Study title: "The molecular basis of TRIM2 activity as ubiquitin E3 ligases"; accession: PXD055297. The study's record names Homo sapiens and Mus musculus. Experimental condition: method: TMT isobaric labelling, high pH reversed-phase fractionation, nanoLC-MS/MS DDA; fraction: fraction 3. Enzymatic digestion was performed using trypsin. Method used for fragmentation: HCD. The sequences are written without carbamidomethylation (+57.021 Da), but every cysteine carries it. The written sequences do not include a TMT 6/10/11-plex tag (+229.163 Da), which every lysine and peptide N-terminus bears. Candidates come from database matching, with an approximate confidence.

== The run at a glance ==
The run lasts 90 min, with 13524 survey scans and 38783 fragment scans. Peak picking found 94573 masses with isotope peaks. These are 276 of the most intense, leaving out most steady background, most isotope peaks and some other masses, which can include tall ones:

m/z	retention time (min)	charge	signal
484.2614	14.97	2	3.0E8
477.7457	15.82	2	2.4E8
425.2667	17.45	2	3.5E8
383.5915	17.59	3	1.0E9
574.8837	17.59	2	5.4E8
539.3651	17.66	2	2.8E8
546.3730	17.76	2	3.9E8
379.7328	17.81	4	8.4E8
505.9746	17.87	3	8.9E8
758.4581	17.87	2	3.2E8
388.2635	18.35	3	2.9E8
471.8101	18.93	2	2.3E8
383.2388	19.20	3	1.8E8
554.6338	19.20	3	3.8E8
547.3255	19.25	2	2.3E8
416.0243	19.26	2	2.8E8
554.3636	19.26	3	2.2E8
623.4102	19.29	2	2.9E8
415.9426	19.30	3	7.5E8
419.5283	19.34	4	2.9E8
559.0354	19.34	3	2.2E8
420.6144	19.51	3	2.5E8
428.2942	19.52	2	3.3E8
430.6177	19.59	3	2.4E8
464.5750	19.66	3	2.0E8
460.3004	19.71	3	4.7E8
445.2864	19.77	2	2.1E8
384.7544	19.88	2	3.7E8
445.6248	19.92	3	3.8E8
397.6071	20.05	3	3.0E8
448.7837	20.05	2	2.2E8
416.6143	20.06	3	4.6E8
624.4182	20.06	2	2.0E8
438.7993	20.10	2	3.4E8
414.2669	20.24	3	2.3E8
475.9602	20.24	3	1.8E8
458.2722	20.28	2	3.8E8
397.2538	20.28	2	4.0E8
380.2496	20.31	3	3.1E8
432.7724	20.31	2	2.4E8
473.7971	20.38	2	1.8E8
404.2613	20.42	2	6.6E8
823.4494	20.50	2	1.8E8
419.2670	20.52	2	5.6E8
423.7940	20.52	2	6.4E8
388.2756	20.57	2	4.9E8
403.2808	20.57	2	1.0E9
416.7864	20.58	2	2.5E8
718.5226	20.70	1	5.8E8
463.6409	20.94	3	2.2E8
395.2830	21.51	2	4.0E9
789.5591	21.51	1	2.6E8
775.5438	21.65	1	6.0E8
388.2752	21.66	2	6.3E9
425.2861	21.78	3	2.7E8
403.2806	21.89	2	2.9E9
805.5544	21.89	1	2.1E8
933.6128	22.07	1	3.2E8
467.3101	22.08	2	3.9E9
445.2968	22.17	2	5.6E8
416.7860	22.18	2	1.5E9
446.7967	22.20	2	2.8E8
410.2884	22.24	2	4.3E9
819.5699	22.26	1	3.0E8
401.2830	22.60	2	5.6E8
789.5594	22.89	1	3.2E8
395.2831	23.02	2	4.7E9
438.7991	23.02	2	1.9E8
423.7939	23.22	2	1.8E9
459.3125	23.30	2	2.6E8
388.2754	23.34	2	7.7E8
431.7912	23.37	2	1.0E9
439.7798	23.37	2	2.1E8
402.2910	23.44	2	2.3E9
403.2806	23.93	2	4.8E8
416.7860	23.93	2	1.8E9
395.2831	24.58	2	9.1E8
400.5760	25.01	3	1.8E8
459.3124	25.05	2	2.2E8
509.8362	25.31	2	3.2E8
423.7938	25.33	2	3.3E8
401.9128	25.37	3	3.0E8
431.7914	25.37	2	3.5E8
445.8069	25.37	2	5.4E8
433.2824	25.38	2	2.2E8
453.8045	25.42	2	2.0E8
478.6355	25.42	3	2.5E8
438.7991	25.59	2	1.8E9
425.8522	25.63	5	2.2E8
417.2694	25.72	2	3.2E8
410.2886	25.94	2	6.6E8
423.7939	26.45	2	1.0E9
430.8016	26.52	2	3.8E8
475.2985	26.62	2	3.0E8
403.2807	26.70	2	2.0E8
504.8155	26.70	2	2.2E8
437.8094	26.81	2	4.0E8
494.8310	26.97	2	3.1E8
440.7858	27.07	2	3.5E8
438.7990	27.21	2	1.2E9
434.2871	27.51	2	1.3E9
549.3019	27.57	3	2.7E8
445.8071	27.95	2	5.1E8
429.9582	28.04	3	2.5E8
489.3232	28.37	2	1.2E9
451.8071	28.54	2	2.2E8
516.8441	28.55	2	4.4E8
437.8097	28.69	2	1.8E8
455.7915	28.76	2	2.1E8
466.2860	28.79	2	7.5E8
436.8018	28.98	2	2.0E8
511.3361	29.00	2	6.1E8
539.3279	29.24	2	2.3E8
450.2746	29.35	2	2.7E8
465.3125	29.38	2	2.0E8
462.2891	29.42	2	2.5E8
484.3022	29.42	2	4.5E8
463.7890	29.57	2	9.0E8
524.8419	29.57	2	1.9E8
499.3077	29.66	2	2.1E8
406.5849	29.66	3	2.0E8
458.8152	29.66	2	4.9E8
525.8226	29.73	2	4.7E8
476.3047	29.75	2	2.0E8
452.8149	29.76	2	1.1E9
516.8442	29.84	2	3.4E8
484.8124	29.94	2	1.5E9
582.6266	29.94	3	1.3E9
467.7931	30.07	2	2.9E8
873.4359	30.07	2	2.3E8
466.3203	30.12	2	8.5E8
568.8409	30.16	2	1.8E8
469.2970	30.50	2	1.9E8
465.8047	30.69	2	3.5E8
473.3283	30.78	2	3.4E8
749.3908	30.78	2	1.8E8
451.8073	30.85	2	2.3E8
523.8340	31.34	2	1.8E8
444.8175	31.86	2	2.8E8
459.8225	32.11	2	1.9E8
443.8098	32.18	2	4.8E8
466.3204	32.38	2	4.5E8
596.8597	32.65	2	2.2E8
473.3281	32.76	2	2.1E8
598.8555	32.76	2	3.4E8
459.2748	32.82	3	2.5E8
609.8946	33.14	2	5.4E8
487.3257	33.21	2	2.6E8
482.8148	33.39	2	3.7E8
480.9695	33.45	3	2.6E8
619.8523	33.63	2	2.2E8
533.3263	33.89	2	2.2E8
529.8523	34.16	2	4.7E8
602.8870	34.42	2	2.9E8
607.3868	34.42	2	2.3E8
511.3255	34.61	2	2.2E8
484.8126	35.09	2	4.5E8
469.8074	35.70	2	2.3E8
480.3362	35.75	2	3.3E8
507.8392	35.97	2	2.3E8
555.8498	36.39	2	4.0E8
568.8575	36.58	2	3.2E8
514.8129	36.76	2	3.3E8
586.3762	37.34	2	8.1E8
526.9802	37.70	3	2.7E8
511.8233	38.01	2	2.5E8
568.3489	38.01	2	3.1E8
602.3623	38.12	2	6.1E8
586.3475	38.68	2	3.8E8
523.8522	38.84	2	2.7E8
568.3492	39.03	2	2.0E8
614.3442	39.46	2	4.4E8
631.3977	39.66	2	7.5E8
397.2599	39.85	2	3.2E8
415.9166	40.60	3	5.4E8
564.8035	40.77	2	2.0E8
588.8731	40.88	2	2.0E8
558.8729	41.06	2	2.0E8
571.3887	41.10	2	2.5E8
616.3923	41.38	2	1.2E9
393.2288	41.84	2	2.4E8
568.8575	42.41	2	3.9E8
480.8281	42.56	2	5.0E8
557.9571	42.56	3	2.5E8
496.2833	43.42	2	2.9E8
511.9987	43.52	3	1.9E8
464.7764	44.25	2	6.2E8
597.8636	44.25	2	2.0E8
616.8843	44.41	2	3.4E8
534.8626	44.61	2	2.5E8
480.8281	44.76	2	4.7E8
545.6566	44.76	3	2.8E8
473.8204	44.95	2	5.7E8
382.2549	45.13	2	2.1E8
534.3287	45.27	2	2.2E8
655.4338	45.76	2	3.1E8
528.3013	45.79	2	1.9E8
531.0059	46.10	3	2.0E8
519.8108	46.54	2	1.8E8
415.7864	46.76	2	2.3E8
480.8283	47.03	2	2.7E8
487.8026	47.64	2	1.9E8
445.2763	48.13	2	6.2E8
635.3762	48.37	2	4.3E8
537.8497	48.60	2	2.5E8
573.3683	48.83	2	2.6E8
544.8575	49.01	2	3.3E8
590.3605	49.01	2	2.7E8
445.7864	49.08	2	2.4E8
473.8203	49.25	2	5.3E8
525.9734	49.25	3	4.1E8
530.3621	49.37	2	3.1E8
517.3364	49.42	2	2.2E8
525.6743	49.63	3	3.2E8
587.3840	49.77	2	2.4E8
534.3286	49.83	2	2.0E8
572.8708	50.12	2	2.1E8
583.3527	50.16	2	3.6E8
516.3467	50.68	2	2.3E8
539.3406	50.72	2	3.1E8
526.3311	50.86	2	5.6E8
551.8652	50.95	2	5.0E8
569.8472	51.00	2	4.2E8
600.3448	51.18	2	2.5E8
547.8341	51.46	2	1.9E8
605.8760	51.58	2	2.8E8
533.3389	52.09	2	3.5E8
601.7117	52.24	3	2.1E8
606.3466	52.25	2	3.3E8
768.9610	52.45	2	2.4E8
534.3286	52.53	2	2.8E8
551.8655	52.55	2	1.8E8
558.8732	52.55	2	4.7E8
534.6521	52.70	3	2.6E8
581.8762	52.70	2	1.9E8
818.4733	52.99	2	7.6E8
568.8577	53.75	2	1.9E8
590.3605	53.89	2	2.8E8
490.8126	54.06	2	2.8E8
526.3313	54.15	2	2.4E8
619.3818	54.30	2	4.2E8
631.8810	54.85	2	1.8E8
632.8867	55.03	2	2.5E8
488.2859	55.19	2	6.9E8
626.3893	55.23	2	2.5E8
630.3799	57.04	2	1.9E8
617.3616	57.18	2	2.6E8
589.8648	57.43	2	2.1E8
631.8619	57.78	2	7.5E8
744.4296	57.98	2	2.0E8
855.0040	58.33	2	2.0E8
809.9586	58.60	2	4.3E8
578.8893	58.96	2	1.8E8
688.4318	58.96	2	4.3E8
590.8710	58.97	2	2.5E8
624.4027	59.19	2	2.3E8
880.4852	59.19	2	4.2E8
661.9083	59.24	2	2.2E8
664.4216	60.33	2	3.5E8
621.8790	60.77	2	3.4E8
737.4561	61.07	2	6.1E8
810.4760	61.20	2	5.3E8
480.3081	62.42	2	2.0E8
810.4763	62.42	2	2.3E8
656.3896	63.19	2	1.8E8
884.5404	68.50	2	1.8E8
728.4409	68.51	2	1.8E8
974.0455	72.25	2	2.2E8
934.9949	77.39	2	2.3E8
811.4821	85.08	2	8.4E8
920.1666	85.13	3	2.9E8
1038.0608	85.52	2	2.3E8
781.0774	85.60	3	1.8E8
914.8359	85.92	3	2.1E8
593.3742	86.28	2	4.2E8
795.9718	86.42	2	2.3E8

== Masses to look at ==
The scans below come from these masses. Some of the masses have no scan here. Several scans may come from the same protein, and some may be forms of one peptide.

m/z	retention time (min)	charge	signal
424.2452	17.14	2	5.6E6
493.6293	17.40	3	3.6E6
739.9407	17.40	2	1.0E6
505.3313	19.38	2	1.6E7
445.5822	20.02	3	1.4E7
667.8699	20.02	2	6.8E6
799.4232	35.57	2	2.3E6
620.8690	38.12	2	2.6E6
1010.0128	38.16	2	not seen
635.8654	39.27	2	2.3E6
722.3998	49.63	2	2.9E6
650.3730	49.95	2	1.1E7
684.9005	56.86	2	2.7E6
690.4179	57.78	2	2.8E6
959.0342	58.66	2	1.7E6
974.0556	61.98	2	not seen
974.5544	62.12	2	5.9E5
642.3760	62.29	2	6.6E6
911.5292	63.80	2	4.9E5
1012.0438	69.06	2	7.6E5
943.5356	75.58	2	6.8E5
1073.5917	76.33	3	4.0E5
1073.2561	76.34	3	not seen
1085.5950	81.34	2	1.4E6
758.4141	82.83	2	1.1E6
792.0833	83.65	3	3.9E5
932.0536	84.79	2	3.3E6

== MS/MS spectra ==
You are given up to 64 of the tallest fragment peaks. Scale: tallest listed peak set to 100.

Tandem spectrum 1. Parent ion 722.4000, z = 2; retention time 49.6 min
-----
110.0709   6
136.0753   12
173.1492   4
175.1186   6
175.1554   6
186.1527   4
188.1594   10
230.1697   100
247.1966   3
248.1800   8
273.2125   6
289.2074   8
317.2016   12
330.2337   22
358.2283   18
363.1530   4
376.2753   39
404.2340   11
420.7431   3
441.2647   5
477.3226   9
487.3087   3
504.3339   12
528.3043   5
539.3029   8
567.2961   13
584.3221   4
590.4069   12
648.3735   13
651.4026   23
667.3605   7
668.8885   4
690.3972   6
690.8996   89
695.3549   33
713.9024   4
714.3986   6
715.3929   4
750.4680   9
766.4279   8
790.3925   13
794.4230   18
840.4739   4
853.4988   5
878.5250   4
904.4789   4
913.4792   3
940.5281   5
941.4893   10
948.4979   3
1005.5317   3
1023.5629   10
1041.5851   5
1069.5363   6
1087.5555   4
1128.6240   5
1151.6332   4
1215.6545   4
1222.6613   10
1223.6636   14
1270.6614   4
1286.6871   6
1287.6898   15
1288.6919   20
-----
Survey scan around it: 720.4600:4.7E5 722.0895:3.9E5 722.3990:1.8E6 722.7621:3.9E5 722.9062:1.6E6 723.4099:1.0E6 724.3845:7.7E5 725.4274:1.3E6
Likeliest peptide: QM[+15.9949]SFDLTK 90%
From: Kinase D-interacting substrate of 220 kDa (Kidins220, E9Q9B7)
Explained peaks: {"376.2753": "y1", "477.3226": "y2", "590.4069": "y3", "358.2283": "b1", "1069.5363": "y7-NH3", "441.2647": "b2-CH4SO", "790.3925": "b5-CH4SO", "330.2337": "a1", "690.3972": "prec-CH4SO^2+", "230.1697": "whole tag"}
Likely co-fragmented peptide: SSYQVFQK [z=2] - b2 404.2340, y2 504.3339, b3 567.2961, y3 651.4026, b4 695.3549, y4 750.4680, b5 794.4230, y5 878.5250, b6 941.4893, y7 1128.6240

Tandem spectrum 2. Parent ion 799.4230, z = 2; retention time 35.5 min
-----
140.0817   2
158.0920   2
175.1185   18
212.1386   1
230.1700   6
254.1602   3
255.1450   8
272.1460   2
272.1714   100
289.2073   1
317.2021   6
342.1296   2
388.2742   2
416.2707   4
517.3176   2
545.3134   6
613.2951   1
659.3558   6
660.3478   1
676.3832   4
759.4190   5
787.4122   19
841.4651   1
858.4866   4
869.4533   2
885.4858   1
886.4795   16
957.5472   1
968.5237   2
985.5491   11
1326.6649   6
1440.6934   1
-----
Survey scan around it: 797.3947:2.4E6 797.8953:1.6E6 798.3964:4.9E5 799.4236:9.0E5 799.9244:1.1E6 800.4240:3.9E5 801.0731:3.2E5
Likeliest peptide: SVENQVVPEDPR 99%
From: Kinase D-interacting substrate of 220 kDa (Kidins220, E9Q9B7)
Explained peaks: {"175.1185": "y1", "272.1714": "y2", "613.2951": "y5", "317.2021": "b1", "416.2707": "b2", "545.3134": "b3", "659.3558": "b4", "787.4122": "b5", "886.4795": "b6", "985.5491": "b7", "1326.6649": "b10", "158.0920": "y1-NH3", "254.1602": "y2-H2O", "255.1450": "y2-NH3", "869.4533": "b6-NH3", "968.5237": "b7-NH3", "289.2073": "a1", "388.2742": "a2", "517.3176": "a3", "759.4190": "a5", "858.4866": "a6", "342.1296": "int. PED", "230.1700": "whole tag"}

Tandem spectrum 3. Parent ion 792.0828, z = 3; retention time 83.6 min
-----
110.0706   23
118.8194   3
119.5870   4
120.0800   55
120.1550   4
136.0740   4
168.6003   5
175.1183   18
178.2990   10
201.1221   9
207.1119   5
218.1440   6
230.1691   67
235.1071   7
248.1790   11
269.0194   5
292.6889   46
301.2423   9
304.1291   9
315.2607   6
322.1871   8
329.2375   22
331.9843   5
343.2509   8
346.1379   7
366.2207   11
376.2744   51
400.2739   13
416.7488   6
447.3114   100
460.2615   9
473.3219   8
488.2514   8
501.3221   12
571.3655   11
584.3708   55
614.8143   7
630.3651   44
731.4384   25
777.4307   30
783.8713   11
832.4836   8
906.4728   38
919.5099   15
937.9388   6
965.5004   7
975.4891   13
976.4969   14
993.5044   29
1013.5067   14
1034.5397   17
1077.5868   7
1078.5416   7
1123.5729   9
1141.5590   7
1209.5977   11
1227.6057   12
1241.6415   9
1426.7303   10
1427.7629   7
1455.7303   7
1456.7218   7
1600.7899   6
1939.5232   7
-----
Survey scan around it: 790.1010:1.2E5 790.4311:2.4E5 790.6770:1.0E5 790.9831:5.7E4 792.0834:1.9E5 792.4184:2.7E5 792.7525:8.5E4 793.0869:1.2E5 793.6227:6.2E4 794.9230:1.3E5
Likeliest peptide: VATEFESFSLDSTFHAK 99%
From: Caspase-3 (Casp3, P70677)
Explained peaks: {"376.2744": "y1", "447.3114": "y2", "584.3708": "y3", "292.6889": "y3^2+", "731.4384": "y4", "366.2207": "y4^2+", "832.4836": "y5", "416.7488": "y5^2+", "919.5099": "y6", "460.2615": "y6^2+", "1034.5397": "y7", "329.2375": "b1", "400.2739": "b2", "501.3221": "b3", "630.3651": "b4", "777.4307": "b5", "906.4728": "b6", "993.5044": "b7", "1227.6057": "b9", "975.4891": "b7-H2O", "1209.5977": "b9-H2O", "301.2423": "a1", "473.3219": "a3", "201.1221": "int. SL", "207.1119": "int. SF-CO", "235.1071": "int. SF", "110.0706": "imm(H)", "120.0800": "imm(F)", "230.1691": "whole tag", "976.4969": "b7-H2O iso1"}

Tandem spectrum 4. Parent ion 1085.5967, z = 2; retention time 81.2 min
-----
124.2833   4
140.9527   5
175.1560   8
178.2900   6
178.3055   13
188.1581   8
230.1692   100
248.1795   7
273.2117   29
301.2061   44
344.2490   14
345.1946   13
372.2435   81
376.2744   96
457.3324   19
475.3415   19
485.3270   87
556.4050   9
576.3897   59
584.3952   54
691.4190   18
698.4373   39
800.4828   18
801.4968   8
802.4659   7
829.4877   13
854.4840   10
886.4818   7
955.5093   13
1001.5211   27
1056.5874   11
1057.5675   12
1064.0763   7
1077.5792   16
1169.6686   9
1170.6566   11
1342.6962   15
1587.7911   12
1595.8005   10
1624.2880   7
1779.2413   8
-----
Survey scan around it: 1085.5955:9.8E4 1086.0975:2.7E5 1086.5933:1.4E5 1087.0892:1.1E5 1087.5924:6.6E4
Likeliest peptide: AALVNMGDLTTYDTVK 99%
From: Mitochondrial uncoupling protein 4 (Slc25a27, Q9D6D0)
Explained peaks: {"376.2744": "y1", "475.3415": "y2", "576.3897": "y3", "691.4190": "y4", "854.4840": "y5", "1169.6686": "y8", "301.2061": "b1", "372.2435": "b2", "485.3270": "b3", "584.3952": "b4", "698.4373": "b5", "829.4877": "b6", "1001.5211": "b8", "273.2117": "a1", "344.2490": "a2", "457.3324": "a3", "230.1692": "whole tag"}

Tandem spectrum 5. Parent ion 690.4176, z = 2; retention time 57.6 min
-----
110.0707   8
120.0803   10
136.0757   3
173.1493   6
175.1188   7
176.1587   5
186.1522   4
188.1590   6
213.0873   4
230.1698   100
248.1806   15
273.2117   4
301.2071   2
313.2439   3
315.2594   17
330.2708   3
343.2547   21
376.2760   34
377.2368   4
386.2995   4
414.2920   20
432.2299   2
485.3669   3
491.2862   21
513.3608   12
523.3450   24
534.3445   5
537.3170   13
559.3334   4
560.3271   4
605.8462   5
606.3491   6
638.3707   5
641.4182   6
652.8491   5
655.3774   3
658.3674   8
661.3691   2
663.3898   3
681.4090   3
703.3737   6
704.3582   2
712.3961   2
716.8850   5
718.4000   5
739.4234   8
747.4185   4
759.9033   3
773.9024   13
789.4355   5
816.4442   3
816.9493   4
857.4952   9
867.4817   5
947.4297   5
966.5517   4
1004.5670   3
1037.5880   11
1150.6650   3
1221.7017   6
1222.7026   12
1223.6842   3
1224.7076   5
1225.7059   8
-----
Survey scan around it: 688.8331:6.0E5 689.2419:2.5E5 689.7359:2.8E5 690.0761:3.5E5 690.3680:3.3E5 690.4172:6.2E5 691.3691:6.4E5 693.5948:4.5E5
Likeliest peptide: IAVQTDFK 99%
From: RING finger protein 214 (Rnf214, Q8BFU3)
Explained peaks: {"376.2760": "y1", "523.3450": "y2", "638.3707": "y3", "739.4234": "y4", "867.4817": "y5", "966.5517": "y6", "1037.5880": "y7", "343.2547": "b1", "414.2920": "b2", "513.3608": "b3", "641.4182": "b4", "857.4952": "b6", "1004.5670": "b7", "315.2594": "a1", "386.2995": "a2", "485.3669": "a3", "681.4090": "prec-H2O^2+", "120.0803": "imm(F)", "230.1698": "whole tag"}

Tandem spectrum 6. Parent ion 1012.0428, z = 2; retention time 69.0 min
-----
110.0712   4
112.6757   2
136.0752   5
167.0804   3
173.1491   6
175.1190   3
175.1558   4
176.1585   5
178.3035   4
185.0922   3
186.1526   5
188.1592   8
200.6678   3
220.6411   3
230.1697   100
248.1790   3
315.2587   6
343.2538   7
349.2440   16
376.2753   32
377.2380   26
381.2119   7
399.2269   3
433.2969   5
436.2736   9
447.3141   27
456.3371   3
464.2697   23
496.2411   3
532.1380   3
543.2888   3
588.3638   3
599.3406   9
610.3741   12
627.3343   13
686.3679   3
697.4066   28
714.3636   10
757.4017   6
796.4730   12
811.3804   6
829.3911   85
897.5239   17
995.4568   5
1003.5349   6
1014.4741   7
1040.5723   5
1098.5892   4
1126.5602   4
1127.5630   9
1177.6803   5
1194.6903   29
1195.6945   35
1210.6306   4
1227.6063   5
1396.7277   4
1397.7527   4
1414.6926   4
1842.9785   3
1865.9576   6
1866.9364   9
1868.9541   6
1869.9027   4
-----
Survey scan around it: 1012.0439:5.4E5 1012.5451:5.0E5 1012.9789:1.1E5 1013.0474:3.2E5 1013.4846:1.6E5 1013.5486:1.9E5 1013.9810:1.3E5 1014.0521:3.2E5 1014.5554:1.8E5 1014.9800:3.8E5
Likeliest peptide: FSYSDPSITVSYAK 99%
From: Reelin (Reln, Q60841)
Explained peaks: {"376.2753": "y1", "447.3141": "y2", "610.3741": "y3", "697.4066": "y4", "796.4730": "y5", "897.5239": "y6", "1194.6903": "y9", "377.2380": "b1", "464.2697": "b2", "627.3343": "b3", "714.3636": "b4", "829.3911": "b5", "1126.5602": "b8", "1227.6063": "b9", "811.3804": "b5-H2O", "995.4568": "b7-H2O", "349.2440": "a1", "436.2736": "a2", "599.3406": "a3", "686.3679": "a4", "1003.5349": "prec-NH3^2+", "167.0804": "int. PS-H2O", "185.0922": "int. PS", "136.0752": "imm(Y)", "230.1697": "whole tag", "1195.6945": "y9 iso1"}

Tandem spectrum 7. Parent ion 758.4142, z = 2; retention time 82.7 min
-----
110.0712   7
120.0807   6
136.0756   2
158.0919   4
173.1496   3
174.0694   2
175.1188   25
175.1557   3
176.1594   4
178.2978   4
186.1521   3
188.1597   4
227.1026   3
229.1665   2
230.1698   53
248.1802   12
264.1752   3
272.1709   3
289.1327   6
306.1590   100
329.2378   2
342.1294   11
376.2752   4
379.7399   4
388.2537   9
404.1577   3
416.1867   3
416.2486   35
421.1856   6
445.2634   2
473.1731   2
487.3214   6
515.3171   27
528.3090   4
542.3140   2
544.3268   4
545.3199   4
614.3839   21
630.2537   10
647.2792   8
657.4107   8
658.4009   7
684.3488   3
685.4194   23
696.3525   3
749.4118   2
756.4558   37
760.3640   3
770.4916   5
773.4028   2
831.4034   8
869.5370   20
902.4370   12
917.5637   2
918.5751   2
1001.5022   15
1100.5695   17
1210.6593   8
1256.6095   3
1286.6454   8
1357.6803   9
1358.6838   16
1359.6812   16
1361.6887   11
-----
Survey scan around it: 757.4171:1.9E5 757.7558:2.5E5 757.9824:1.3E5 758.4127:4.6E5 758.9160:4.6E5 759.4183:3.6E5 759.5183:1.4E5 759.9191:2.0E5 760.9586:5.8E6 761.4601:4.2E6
Likeliest peptide: WVVAALPEDMR 99%
From: a variant or close relative of Melanoma inhibitory activity protein 2 (Mia2, Q91ZV0)
Explained peaks: {"175.1188": "y1", "306.1590": "y2", "421.1856": "y3", "647.2792": "y5", "760.3640": "y6", "831.4034": "y7", "902.4370": "y8", "1001.5022": "y9", "1100.5695": "y10", "416.2486": "b1", "515.3171": "b2", "614.3839": "b3", "685.4194": "b4", "756.4558": "b5", "869.5370": "b6", "1210.6593": "b9", "158.0919": "y1-NH3", "289.1327": "y2-NH3", "404.1577": "y3-NH3", "630.2537": "y5-NH3", "388.2537": "a1", "487.3214": "a2", "749.4118": "prec-H2O^2+", "227.1026": "int. PE", "342.1294": "int. PED", "230.1698": "whole tag"}

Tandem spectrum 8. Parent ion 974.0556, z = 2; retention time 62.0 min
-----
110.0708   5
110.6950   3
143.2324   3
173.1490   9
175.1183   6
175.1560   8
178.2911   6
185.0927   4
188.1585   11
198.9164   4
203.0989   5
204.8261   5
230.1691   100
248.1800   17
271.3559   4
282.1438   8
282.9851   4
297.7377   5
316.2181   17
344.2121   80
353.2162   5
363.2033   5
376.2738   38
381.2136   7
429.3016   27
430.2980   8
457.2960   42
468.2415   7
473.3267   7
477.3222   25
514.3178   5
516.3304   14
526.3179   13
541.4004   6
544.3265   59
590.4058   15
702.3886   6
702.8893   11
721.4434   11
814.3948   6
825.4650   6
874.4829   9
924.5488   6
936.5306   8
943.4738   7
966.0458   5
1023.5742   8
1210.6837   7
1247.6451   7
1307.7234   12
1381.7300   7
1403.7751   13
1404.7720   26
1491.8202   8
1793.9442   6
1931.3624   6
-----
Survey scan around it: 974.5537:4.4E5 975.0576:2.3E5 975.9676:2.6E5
Likeliest peptide: NLSPPSVSSQMITK 99%
From: RING finger protein 214 (Rnf214, Q8BFU3)
Explained peaks: {"376.2738": "y1", "477.3222": "y2", "590.4058": "y3", "721.4434": "y4", "936.5306": "y6", "1023.5742": "y7", "1403.7751": "y11", "702.3886": "y11^2+", "344.2121": "b1", "457.2960": "b2", "544.3265": "b3", "825.4650": "b6", "526.3179": "b3-H2O", "316.2181": "a1", "429.3016": "a2", "516.3304": "a3", "185.0927": "int. SP", "282.1438": "int. SPP", "381.2136": "int. PPSV", "468.2415": "int. PPSVS", "230.1691": "whole tag"}

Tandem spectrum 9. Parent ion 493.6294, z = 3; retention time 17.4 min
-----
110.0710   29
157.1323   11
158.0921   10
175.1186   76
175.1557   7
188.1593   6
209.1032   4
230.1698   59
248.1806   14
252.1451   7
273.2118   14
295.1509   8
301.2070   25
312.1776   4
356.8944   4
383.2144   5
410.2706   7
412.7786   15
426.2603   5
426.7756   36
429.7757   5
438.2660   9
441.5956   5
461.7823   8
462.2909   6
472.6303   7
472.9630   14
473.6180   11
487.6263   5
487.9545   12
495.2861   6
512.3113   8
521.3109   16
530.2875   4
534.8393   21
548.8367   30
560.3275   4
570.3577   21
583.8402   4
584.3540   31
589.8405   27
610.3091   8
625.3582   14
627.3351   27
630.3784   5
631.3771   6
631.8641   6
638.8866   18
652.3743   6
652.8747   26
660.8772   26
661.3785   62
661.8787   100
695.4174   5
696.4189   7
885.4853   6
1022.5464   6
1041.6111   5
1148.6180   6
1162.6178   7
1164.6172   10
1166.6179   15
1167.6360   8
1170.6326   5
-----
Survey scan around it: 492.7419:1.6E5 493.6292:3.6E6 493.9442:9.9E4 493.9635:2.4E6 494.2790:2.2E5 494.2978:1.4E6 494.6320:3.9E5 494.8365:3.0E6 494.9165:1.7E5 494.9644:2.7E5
Likeliest peptide: AHGKPFAHR 99%
From: Delta-1-pyrroline-5-carboxylate synthase (Aldh18a1, Q9Z110)
Explained peaks: {"175.1186": "y1", "312.1776": "y2", "383.2144": "y3", "530.2875": "y4", "627.3351": "y5", "1041.6111": "y7", "521.3109": "y7^2+", "589.8405": "y8^2+", "301.2070": "b1", "438.2660": "b2", "495.2861": "b3", "426.7756": "b4^2+", "548.8367": "b6^2+", "584.3540": "b7^2+", "158.0921": "y1-NH3", "295.1509": "y2-NH3", "610.3091": "y5-NH3", "273.2118": "a1", "410.2706": "a2", "487.6263": "prec-H2O^3+", "487.9545": "prec-NH3^3+", "209.1032": "int. AH", "110.0710": "imm(H)", "230.1698": "whole tag"}

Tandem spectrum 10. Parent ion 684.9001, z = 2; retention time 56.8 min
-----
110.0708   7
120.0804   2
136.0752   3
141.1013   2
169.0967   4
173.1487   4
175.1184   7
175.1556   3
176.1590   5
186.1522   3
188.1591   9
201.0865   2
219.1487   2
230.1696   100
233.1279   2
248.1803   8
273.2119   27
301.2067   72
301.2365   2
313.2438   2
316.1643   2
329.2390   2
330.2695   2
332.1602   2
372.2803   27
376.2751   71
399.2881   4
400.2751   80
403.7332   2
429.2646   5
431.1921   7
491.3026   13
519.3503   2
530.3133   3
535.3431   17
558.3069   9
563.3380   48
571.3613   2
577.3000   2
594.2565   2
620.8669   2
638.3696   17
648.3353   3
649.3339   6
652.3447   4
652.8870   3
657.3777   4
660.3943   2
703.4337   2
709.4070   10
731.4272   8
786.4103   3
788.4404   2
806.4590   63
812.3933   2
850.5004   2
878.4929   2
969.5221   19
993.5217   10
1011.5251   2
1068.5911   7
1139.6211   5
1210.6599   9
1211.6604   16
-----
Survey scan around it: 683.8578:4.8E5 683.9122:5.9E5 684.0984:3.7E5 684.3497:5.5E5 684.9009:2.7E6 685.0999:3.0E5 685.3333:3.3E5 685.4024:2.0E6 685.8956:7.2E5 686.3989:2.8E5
Likeliest peptide: AVYPAFDK 99%
From: Mineralization regulator ANKH (Ankh, Q9JHZ2)
Explained peaks: {"376.2751": "y1", "491.3026": "y2", "638.3696": "y3", "709.4070": "y4", "806.4590": "y5", "403.7332": "y5^2+", "969.5221": "y6", "1068.5911": "y7", "301.2067": "b1", "400.2751": "b2", "563.3380": "b3", "660.3943": "b4", "731.4272": "b5", "878.4929": "b6", "993.5217": "b7", "273.2119": "a1", "372.2803": "a2", "535.3431": "a3", "703.4337": "a5", "850.5004": "a6", "141.1013": "int. PA-CO", "169.0967": "int. PA", "316.1643": "int. PAF", "332.1602": "int. YPA", "431.1921": "int. PAFD", "120.0804": "imm(F)", "136.0752": "imm(Y)", "230.1696": "whole tag"}

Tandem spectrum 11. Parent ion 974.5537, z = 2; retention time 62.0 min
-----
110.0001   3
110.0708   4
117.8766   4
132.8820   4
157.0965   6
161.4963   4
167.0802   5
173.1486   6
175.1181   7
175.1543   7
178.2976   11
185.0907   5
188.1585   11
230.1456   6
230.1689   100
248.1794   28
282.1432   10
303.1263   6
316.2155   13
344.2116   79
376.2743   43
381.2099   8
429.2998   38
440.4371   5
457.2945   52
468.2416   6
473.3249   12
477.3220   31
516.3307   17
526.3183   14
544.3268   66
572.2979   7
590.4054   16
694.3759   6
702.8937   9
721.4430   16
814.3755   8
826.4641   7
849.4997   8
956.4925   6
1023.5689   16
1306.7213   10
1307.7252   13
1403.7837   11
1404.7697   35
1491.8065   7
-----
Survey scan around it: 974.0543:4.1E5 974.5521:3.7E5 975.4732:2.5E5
Likeliest peptide: NLSPPSVSSQMITK selected as M+1 99%
From: RING finger protein 214 (Rnf214, Q8BFU3)
Explained peaks: {"376.2743": "y1", "477.3220": "y2", "590.4054": "y3", "721.4430": "y4", "849.4997": "y5", "1023.5689": "y7", "1306.7213": "y10", "1403.7837": "y11", "344.2116": "b1", "457.2945": "b2", "544.3268": "b3", "526.3183": "b3-H2O", "316.2155": "a1", "429.2998": "a2", "516.3307": "a3", "157.0965": "int. SP-CO", "167.0802": "int. SP-H2O", "185.0907": "int. SP", "282.1432": "int. SPP", "303.1263": "int. SSQ", "381.2099": "int. PPSV", "468.2416": "int. PPSVS", "230.1689": "whole tag", "1307.7252": "y10 iso1"}

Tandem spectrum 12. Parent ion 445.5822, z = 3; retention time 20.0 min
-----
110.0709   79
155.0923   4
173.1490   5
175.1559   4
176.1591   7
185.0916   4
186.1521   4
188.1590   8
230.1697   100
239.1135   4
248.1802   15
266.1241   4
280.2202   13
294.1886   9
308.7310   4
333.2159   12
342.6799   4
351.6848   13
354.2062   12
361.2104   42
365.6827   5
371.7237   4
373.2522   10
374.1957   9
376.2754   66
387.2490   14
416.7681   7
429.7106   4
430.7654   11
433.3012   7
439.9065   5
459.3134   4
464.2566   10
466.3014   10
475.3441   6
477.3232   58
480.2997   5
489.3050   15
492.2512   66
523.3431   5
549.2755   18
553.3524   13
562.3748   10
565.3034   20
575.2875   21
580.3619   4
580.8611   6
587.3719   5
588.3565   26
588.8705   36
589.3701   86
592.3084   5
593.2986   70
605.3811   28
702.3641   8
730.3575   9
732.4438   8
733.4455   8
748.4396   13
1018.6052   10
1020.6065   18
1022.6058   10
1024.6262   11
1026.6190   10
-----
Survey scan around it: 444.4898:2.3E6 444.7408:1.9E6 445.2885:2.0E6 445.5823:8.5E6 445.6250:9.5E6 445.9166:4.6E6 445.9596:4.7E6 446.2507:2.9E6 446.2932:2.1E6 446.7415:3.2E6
Likeliest peptide: MMTHQTK 99%
From: NADH-ubiquinone oxidoreductase chain 2 (mt-Nd2, P03893)
Explained peaks: {"376.2754": "y1", "477.3232": "y2", "605.3811": "y3", "371.7237": "y4^2+", "361.2104": "b1", "492.2512": "b2", "593.2986": "b3", "730.3575": "b4", "365.6827": "b4^2+", "429.7106": "b5^2+", "459.3134": "y2-H2O", "587.3719": "y3-H2O", "588.3565": "y3-NH3", "294.1886": "y3-H2O^2+", "575.2875": "b3-H2O", "333.2159": "a1", "464.2566": "a2", "565.3034": "a3", "702.3641": "a4", "439.9065": "prec-NH3^3+", "239.1135": "int. TH", "266.1241": "int. HQ", "110.0709": "imm(H)", "230.1697": "whole tag"}

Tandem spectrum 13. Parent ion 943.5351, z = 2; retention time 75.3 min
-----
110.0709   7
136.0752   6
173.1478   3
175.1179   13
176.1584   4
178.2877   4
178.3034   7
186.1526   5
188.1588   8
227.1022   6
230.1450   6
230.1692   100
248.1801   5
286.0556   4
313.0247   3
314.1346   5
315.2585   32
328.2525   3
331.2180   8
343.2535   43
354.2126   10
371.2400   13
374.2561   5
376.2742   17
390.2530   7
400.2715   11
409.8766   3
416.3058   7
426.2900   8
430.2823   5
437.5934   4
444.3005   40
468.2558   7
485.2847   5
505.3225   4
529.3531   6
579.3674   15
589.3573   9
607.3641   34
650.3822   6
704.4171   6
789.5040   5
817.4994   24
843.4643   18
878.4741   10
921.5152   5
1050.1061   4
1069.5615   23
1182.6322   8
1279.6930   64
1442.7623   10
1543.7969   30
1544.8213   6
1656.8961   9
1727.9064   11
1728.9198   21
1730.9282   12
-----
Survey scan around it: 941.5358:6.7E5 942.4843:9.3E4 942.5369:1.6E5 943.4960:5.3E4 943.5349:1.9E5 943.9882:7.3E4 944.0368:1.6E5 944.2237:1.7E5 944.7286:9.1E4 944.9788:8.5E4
Likeliest peptide: ITYPLPESLTGNPVR 99%
From: Reelin (Reln, Q60841)
Explained peaks: {"175.1179": "y1", "371.2400": "y3", "485.2847": "y4", "843.4643": "y8", "1069.5615": "y10", "1182.6322": "y11", "1279.6930": "y12", "1442.7623": "y13", "1543.7969": "y14", "343.2535": "b1", "444.3005": "b2", "607.3641": "b3", "704.4171": "b4", "817.4994": "b5", "354.2126": "y3-NH3", "468.2558": "y4-NH3", "426.2900": "b2-H2O", "589.3573": "b3-H2O", "315.2585": "a1", "416.3058": "a2", "579.3674": "a3", "789.5040": "a5", "227.1022": "int. PE", "314.1346": "int. PES", "136.0752": "imm(Y)", "230.1692": "whole tag"}

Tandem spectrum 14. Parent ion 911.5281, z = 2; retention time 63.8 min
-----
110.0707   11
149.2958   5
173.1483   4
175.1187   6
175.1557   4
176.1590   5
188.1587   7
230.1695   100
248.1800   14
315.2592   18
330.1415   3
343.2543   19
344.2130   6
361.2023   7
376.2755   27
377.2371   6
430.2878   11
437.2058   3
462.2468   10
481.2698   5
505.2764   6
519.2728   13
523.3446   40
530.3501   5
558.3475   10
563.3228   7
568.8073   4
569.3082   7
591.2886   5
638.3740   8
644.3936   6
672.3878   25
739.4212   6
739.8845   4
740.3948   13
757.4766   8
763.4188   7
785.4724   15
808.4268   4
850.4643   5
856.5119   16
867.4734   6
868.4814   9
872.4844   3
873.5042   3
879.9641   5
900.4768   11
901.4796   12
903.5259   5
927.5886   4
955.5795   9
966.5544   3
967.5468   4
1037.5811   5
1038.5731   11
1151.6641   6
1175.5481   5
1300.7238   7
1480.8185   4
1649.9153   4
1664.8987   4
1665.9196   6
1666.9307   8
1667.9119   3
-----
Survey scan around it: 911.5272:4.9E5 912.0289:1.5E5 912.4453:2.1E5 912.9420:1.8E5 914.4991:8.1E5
Relative to scan 5, the neutral mass is about 442.22 Da heavier. Shared peaks include that scan's b1, y1, y2, y3, y4, y5, y6 and y7. Moved by the same mass: scan 5's b2 to 856.5119 (b6 here), b3 to 955.5795 (b7 here).
Likeliest peptide: LSQNIAVQTDFK 99%
From: RING finger protein 214 (Rnf214, Q8BFU3)
Explained peaks: {"376.2755": "y1", "523.3446": "y2", "638.3740": "y3", "739.4212": "y4", "867.4734": "y5", "966.5544": "y6", "1037.5811": "y7", "740.3948": "y11^2+", "343.2543": "b1", "430.2878": "b2", "558.3475": "b3", "672.3878": "b4", "785.4724": "b5", "856.5119": "b6", "955.5795": "b7", "850.4643": "y5-NH3", "315.2592": "a1", "530.3501": "a3", "644.3936": "a4", "757.4766": "a5", "927.5886": "a7", "330.1415": "int. SQN", "230.1695": "whole tag"}

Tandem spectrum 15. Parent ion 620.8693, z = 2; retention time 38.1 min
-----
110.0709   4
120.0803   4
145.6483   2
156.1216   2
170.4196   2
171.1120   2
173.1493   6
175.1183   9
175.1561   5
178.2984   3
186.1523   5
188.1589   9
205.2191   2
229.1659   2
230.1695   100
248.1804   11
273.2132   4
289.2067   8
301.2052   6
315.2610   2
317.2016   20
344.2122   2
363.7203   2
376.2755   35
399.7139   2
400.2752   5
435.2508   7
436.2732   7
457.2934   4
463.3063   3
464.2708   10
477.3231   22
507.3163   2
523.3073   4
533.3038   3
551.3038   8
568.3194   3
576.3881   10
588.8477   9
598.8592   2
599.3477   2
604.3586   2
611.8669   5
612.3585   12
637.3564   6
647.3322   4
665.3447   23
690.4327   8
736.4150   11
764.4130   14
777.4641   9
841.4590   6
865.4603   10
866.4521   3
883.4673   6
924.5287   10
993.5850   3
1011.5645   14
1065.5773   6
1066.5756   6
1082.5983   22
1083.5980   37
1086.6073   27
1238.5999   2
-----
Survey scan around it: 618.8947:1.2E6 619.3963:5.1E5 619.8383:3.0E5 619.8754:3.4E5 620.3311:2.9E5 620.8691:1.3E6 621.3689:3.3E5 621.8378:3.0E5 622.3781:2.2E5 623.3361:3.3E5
Likeliest peptide: SFSNVTK 99%
From: Activating signal cointegrator 1 complex subunit 3 (Ascc3, E9PZJ8)
Explained peaks: {"376.2755": "y1", "477.3231": "y2", "576.3881": "y3", "690.4327": "y4", "777.4641": "y5", "924.5287": "y6", "317.2016": "b1", "464.2708": "b2", "551.3038": "b3", "665.3447": "b4", "764.4130": "b5", "865.4603": "b6", "647.3322": "b4-H2O", "289.2067": "a1", "436.2732": "a2", "523.3073": "a3", "736.4150": "a5", "611.8669": "prec-H2O^2+", "612.3585": "prec-NH3^2+", "120.0803": "imm(F)", "230.1695": "whole tag"}

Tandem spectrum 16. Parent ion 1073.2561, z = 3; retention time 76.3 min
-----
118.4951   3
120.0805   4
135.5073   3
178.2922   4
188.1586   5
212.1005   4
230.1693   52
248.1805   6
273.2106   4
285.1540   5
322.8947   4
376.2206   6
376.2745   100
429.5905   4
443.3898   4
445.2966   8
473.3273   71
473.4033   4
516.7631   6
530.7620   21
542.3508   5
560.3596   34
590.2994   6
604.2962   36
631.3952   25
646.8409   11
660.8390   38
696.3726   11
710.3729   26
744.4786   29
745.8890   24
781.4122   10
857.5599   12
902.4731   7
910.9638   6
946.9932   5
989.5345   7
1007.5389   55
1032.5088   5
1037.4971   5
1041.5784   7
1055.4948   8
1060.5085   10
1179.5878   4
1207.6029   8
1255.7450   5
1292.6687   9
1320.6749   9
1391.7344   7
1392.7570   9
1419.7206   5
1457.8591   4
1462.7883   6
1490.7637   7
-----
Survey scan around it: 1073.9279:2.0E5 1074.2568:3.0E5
Likeliest peptide: RGEESSGQFLVAATGTAAGGGGGLILASPK 90%
From: Sal-like protein 2 (Sall2, Q9QX96)
Explained peaks: {"376.2745": "y1", "473.3273": "y2", "560.3596": "y3", "631.3952": "y4", "744.4786": "y5", "857.5599": "y6", "1255.7450": "y12", "1060.5085": "b8", "530.7620": "b8^2+", "1207.6029": "b9", "604.2962": "b9^2+", "1320.6749": "b10", "660.8390": "b10^2+", "1419.7206": "b11", "710.3729": "b11^2+", "1490.7637": "b12", "745.8890": "b12^2+", "781.4122": "b13^2+", "910.9638": "b16^2+", "542.3508": "y3-H2O", "1179.5878": "a9", "1292.6687": "a10", "1391.7344": "a11", "1462.7883": "a12", "285.1540": "int. GGGL", "120.0805": "imm(F)", "230.1693": "whole tag"}

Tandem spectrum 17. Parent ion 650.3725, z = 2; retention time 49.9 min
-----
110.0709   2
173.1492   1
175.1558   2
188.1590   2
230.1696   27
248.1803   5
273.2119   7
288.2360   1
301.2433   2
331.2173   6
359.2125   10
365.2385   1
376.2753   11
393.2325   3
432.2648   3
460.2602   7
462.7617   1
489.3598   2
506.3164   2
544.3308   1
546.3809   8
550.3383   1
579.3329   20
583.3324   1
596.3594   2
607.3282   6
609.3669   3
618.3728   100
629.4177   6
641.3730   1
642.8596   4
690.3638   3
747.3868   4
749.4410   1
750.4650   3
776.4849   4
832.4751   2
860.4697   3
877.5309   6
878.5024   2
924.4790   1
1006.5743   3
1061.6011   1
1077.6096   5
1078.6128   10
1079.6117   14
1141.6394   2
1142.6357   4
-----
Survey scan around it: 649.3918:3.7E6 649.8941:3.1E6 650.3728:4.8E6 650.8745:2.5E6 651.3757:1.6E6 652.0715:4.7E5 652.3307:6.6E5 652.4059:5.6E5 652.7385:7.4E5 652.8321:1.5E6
Likeliest peptide: ETFM[+15.9949]GLK 99%
From: Caspase-3 (Casp3, P70677)
Explained peaks: {"376.2753": "y1", "489.3598": "y2", "546.3809": "y3", "359.2125": "b1", "460.2602": "b2", "607.3282": "b3", "629.4177": "y4-CH4SO", "776.4849": "y5-CH4SO", "877.5309": "y6-CH4SO", "690.3638": "b4-CH4SO", "747.3868": "b5-CH4SO", "860.4697": "b6-CH4SO", "331.2173": "a1", "432.2648": "a2", "579.3329": "a3", "618.3728": "prec-CH4SO^2+", "641.3730": "prec-H2O^2+", "230.1696": "whole tag"}

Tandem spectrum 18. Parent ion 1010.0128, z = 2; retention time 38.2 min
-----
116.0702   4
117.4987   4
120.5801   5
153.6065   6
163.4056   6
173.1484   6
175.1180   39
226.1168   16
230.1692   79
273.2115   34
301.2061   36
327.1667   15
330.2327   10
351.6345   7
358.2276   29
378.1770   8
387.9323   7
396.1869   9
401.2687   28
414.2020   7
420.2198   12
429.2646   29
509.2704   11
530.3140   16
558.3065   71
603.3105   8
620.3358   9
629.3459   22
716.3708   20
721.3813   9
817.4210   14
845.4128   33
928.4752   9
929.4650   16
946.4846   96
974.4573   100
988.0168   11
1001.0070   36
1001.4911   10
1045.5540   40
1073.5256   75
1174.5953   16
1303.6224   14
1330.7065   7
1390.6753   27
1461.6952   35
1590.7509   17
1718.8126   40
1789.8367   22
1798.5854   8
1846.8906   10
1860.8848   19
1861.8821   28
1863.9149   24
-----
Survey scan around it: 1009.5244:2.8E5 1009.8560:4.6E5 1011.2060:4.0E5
Likeliest peptide: AGAEASEEVPQTSLSSAR 99%
From: GRB10-interacting GYF protein 2 (Gigyf2, Q6Y7W8)
Explained peaks: {"175.1180": "y1", "420.2198": "y4", "620.3358": "y6", "721.3813": "y7", "946.4846": "y9", "1045.5540": "y10", "1174.5953": "y11", "1390.6753": "y13", "1590.7509": "y15", "1718.8126": "y17", "301.2061": "b1", "358.2276": "b2", "429.2646": "b3", "558.3065": "b4", "629.3459": "b5", "716.3708": "b6", "845.4128": "b7", "974.4573": "b8", "1073.5256": "b9", "603.3105": "y6-NH3", "928.4752": "y9-H2O", "929.4650": "y9-NH3", "273.2115": "a1", "330.2327": "a2", "401.2687": "a3", "530.3140": "a4", "817.4210": "a7", "1001.0070": "prec-H2O^2+", "1001.4911": "prec-NH3^2+", "226.1168": "int. PQ", "327.1667": "int. PQT", "230.1692": "whole tag"}

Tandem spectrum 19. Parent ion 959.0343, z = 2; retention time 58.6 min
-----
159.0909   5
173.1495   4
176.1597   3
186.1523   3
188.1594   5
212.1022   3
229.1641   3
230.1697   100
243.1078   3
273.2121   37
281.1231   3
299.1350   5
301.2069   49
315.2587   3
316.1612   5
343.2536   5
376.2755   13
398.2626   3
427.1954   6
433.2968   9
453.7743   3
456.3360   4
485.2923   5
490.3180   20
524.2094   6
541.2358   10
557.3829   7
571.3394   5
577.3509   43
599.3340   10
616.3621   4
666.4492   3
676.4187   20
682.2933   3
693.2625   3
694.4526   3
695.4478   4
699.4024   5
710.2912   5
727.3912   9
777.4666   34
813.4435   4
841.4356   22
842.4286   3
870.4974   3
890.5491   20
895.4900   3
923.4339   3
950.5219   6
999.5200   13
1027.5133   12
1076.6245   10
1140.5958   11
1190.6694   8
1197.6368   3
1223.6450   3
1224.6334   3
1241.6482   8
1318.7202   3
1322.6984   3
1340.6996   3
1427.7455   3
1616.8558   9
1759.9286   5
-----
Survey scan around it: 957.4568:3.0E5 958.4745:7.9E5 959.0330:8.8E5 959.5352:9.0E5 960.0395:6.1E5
Likeliest peptide: APSNQNWLTVSGGK 99%
From: Reelin (Reln, Q60841)
Explained peaks: {"376.2755": "y1", "433.2968": "y2", "490.3180": "y3", "577.3509": "y4", "676.4187": "y5", "777.4666": "y6", "890.5491": "y7", "1076.6245": "y8", "1190.6694": "y9", "1318.7202": "y10", "1616.8558": "y13", "301.2069": "b1", "398.2626": "b2", "485.2923": "b3", "599.3340": "b4", "727.3912": "b5", "841.4356": "b6", "1027.5133": "b7", "1140.5958": "b8", "1241.6482": "b9", "1427.7455": "b11", "1223.6450": "b9-H2O", "1322.6984": "b10-H2O", "273.2121": "a1", "571.3394": "a4", "699.4024": "a5", "813.4435": "a6", "999.5200": "a7", "950.5219": "prec-NH3^2+", "243.1078": "int. NQ", "281.1231": "int. PSN-H2O", "299.1350": "int. PSN", "427.1954": "int. PSNQ", "541.2358": "int. PSNQN", "159.0909": "imm(W)", "230.1697": "whole tag"}

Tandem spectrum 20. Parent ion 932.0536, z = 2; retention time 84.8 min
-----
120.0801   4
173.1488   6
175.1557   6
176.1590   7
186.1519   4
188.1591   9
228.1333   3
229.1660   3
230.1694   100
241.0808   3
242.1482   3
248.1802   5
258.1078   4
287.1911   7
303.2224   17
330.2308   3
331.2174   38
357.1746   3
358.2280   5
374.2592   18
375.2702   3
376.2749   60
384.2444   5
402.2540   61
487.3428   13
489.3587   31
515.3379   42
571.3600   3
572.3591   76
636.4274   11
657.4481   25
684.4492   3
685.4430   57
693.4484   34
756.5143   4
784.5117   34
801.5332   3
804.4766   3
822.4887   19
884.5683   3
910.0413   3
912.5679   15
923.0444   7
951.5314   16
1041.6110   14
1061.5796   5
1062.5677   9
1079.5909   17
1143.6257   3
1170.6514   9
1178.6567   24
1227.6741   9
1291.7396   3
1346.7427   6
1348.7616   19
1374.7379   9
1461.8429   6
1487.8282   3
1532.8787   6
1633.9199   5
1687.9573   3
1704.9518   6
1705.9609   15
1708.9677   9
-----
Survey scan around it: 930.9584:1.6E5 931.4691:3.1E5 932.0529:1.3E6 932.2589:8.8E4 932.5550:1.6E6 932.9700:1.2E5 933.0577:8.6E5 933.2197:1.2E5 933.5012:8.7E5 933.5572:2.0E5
Likeliest peptide: TALGIVQEEGFLK 99%
From: Mitochondrial uncoupling protein 4 (Slc25a27, Q9D6D0)
Explained peaks: {"376.2749": "y1", "489.3587": "y2", "636.4274": "y3", "693.4484": "y4", "822.4887": "y5", "951.5314": "y6", "1079.5909": "y7", "1178.6567": "y8", "1291.7396": "y9", "1348.7616": "y10", "1461.8429": "y11", "1532.8787": "y12", "331.2174": "b1", "402.2540": "b2", "515.3379": "b3", "572.3591": "b4", "685.4430": "b5", "784.5117": "b6", "912.5679": "b7", "1041.6110": "b8", "1170.6514": "b9", "1227.6741": "b10", "1374.7379": "b11", "1487.8282": "b12", "804.4766": "y5-H2O", "1061.5796": "y7-H2O", "1062.5677": "y7-NH3", "384.2444": "b2-H2O", "303.2224": "a1", "374.2592": "a2", "487.3428": "a3", "657.4481": "a5", "756.5143": "a6", "884.5683": "a7", "1346.7427": "a11", "923.0444": "prec-H2O^2+", "228.1333": "int. VQ", "242.1482": "int. ALG", "258.1078": "int. QE", "357.1746": "int. VQE", "120.0801": "imm(F)", "230.1694": "whole tag"}

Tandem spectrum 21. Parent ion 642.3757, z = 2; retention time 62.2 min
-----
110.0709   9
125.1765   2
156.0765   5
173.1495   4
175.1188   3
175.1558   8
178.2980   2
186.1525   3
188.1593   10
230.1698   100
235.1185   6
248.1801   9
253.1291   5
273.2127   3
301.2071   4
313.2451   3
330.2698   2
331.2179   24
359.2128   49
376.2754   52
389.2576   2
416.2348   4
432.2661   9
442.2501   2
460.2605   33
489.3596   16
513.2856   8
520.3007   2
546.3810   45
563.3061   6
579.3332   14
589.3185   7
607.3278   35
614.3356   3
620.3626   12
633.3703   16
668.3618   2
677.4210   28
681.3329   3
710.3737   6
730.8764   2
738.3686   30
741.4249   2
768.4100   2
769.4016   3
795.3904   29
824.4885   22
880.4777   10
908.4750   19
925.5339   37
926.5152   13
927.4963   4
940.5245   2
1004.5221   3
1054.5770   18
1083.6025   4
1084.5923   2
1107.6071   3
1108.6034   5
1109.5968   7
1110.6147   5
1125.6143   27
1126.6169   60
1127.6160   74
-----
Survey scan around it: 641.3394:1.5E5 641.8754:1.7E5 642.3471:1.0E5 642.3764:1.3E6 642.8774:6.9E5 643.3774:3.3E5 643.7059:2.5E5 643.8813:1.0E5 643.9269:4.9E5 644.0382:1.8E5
Compared with scan 17, the neutral mass is about 15.99 Da lighter. Shared peaks include scan 17's b1, b2, b3, y1, y2 and y3.
Likeliest peptide: ETFMGLK 99%
From: Caspase-3 (Casp3, P70677)
Explained peaks: {"376.2754": "y1", "489.3596": "y2", "546.3810": "y3", "677.4210": "y4", "824.4885": "y5", "925.5339": "y6", "359.2128": "b1", "460.2605": "b2", "607.3278": "b3", "738.3686": "b4", "795.3904": "b5", "908.4750": "b6", "442.2501": "b2-H2O", "589.3185": "b3-H2O", "331.2179": "a1", "432.2661": "a2", "579.3332": "a3", "710.3737": "a4", "880.4777": "a6", "633.3703": "prec-H2O^2+", "230.1698": "whole tag"}

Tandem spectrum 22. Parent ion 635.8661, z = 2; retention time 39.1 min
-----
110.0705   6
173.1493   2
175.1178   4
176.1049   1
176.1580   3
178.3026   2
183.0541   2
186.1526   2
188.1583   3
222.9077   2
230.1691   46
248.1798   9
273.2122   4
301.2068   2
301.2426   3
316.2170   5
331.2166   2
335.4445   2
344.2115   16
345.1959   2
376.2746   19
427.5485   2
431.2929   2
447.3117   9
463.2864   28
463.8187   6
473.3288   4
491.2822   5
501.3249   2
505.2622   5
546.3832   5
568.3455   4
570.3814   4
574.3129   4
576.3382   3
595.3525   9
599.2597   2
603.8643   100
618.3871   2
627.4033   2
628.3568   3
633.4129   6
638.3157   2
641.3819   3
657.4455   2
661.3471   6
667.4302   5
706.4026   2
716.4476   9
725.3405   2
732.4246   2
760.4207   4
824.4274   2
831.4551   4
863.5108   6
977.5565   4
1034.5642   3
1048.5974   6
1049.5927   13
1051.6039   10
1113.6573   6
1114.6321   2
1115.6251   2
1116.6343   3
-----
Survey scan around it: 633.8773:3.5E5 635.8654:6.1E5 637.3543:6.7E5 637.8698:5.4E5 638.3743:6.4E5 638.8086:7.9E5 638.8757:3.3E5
Likeliest peptide: NFM[+15.9949]SVAK 99%
From: MOB kinase activator 1A (Mob1a, Q921Y0) (or a close relative)
Explained peaks: {"376.2746": "y1", "447.3117": "y2", "546.3832": "y3", "633.4129": "y4", "344.2115": "b1", "491.2822": "b2", "638.3157": "b3", "725.3405": "b4", "824.4274": "b5", "716.4476": "y5-CH4SO", "661.3471": "b4-CH4SO", "760.4207": "b5-CH4SO", "831.4551": "b6-CH4SO", "316.2170": "a1", "463.2864": "a2", "603.8643": "prec-CH4SO^2+", "230.1691": "whole tag"}

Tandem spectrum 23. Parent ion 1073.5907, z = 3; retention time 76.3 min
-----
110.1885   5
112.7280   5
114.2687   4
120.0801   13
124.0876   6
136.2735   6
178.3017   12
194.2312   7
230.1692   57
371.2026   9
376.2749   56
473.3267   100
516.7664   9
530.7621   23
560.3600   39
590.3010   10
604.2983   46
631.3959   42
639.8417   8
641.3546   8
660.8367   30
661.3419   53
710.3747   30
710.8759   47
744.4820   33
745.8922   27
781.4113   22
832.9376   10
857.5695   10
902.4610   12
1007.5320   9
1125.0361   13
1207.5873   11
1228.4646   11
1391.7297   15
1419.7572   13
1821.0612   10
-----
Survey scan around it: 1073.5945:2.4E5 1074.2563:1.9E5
Likeliest peptide: RGEESSGQFLVAATGTAAGGGGGLILASPK selected as M+1 90%
From: Sal-like protein 2 (Sall2, Q9QX96)
Explained peaks: {"376.2749": "y1", "473.3267": "y2", "560.3600": "y3", "631.3959": "y4", "744.4820": "y5", "857.5695": "y6", "530.7621": "b8^2+", "1207.5873": "b9", "604.2983": "b9^2+", "660.8367": "b10^2+", "710.3747": "b11^2+", "745.8922": "b12^2+", "781.4113": "b13^2+", "902.4610": "b16-NH3^2+", "120.0801": "imm(F)", "230.1692": "whole tag", "661.3419": "b10^2+ iso1", "710.8759": "b11^2+ iso1"}

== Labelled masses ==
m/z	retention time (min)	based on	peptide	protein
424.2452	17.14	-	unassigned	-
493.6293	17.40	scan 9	AHGKPFAHR	Aldh18a1
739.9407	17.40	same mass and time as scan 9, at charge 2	AHGKPFAHR	Aldh18a1
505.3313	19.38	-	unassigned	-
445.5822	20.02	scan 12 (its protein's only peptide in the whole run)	MMTHQTK	mt-Nd2 (rests on one peptide)
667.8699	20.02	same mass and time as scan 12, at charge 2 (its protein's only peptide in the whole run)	MMTHQTK	mt-Nd2 (rests on one peptide)
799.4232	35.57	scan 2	SVENQVVPEDPR	Kidins220
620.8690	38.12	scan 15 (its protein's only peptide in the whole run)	SFSNVTK	Ascc3 (rests on one peptide)
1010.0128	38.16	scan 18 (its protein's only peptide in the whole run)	AGAEASEEVPQTSLSSAR	Gigyf2 (rests on one peptide)
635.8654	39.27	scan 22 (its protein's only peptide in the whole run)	NFM[+15.9949]SVAK	Mob1a (or a close relative) (rests on one peptide)
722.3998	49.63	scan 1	QM[+15.9949]SFDLTK	Kidins220
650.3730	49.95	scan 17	ETFM[+15.9949]GLK	Casp3
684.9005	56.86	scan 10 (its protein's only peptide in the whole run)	AVYPAFDK	Ankh (rests on one peptide)
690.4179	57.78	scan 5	IAVQTDFK	Rnf214
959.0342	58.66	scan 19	APSNQNWLTVSGGK	Reln
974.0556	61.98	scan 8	NLSPPSVSSQMITK	Rnf214
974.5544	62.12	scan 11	NLSPPSVSSQMITK selected as M+1	Rnf214
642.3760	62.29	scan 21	ETFMGLK	Casp3
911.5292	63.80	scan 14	LSQNIAVQTDFK	Rnf214
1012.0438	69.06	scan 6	FSYSDPSITVSYAK	Reln
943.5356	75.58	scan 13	ITYPLPESLTGNPVR	Reln
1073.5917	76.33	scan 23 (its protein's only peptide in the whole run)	RGEESSGQFLVAATGTAAGGGGGLILASPK selected as M+1	Sall2 (rests on one peptide)
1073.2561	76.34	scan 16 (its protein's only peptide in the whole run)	RGEESSGQFLVAATGTAAGGGGGLILASPK	Sall2 (rests on one peptide)
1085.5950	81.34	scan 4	AALVNMGDLTTYDTVK	Slc25a27
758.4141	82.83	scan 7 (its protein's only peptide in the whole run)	WVVAALPEDMR	a variant or close relative of Mia2 (rests on one peptide)
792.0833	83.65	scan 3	VATEFESFSLDSTFHAK	Casp3
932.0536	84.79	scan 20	TALGIVQEEGFLK	Slc25a27

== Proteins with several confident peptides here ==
- Scans 1 and 2: 2 peptides of Kinase D-interacting substrate of 220 kDa (Kidins220, E9Q9B7). These scans cover residues 916-923 and 1301-1312 of its 1793 residues.
- Scans 3, 17 and 21: 2 peptides of Caspase-3 (Casp3, P70677). These scans cover residues 76-82 and 243-259 of its 277 residues.
- Scans 4 and 20: 2 peptides of Mitochondrial uncoupling protein 4 (Slc25a27, Q9D6D0). These scans cover residues 73-85 and 199-214 of its 322 residues.
- Scans 5, 8, 11 and 14: 3 peptides of RING finger protein 214 (Rnf214, Q8BFU3). These scans cover residues 46-59 and 199-210 of its 668 residues.
- Scans 6, 13 and 19: 3 peptides of Reelin (Reln, Q60841). These scans cover residues 276-289, 2526-2539 and 2820-2834 of its 3461 residues.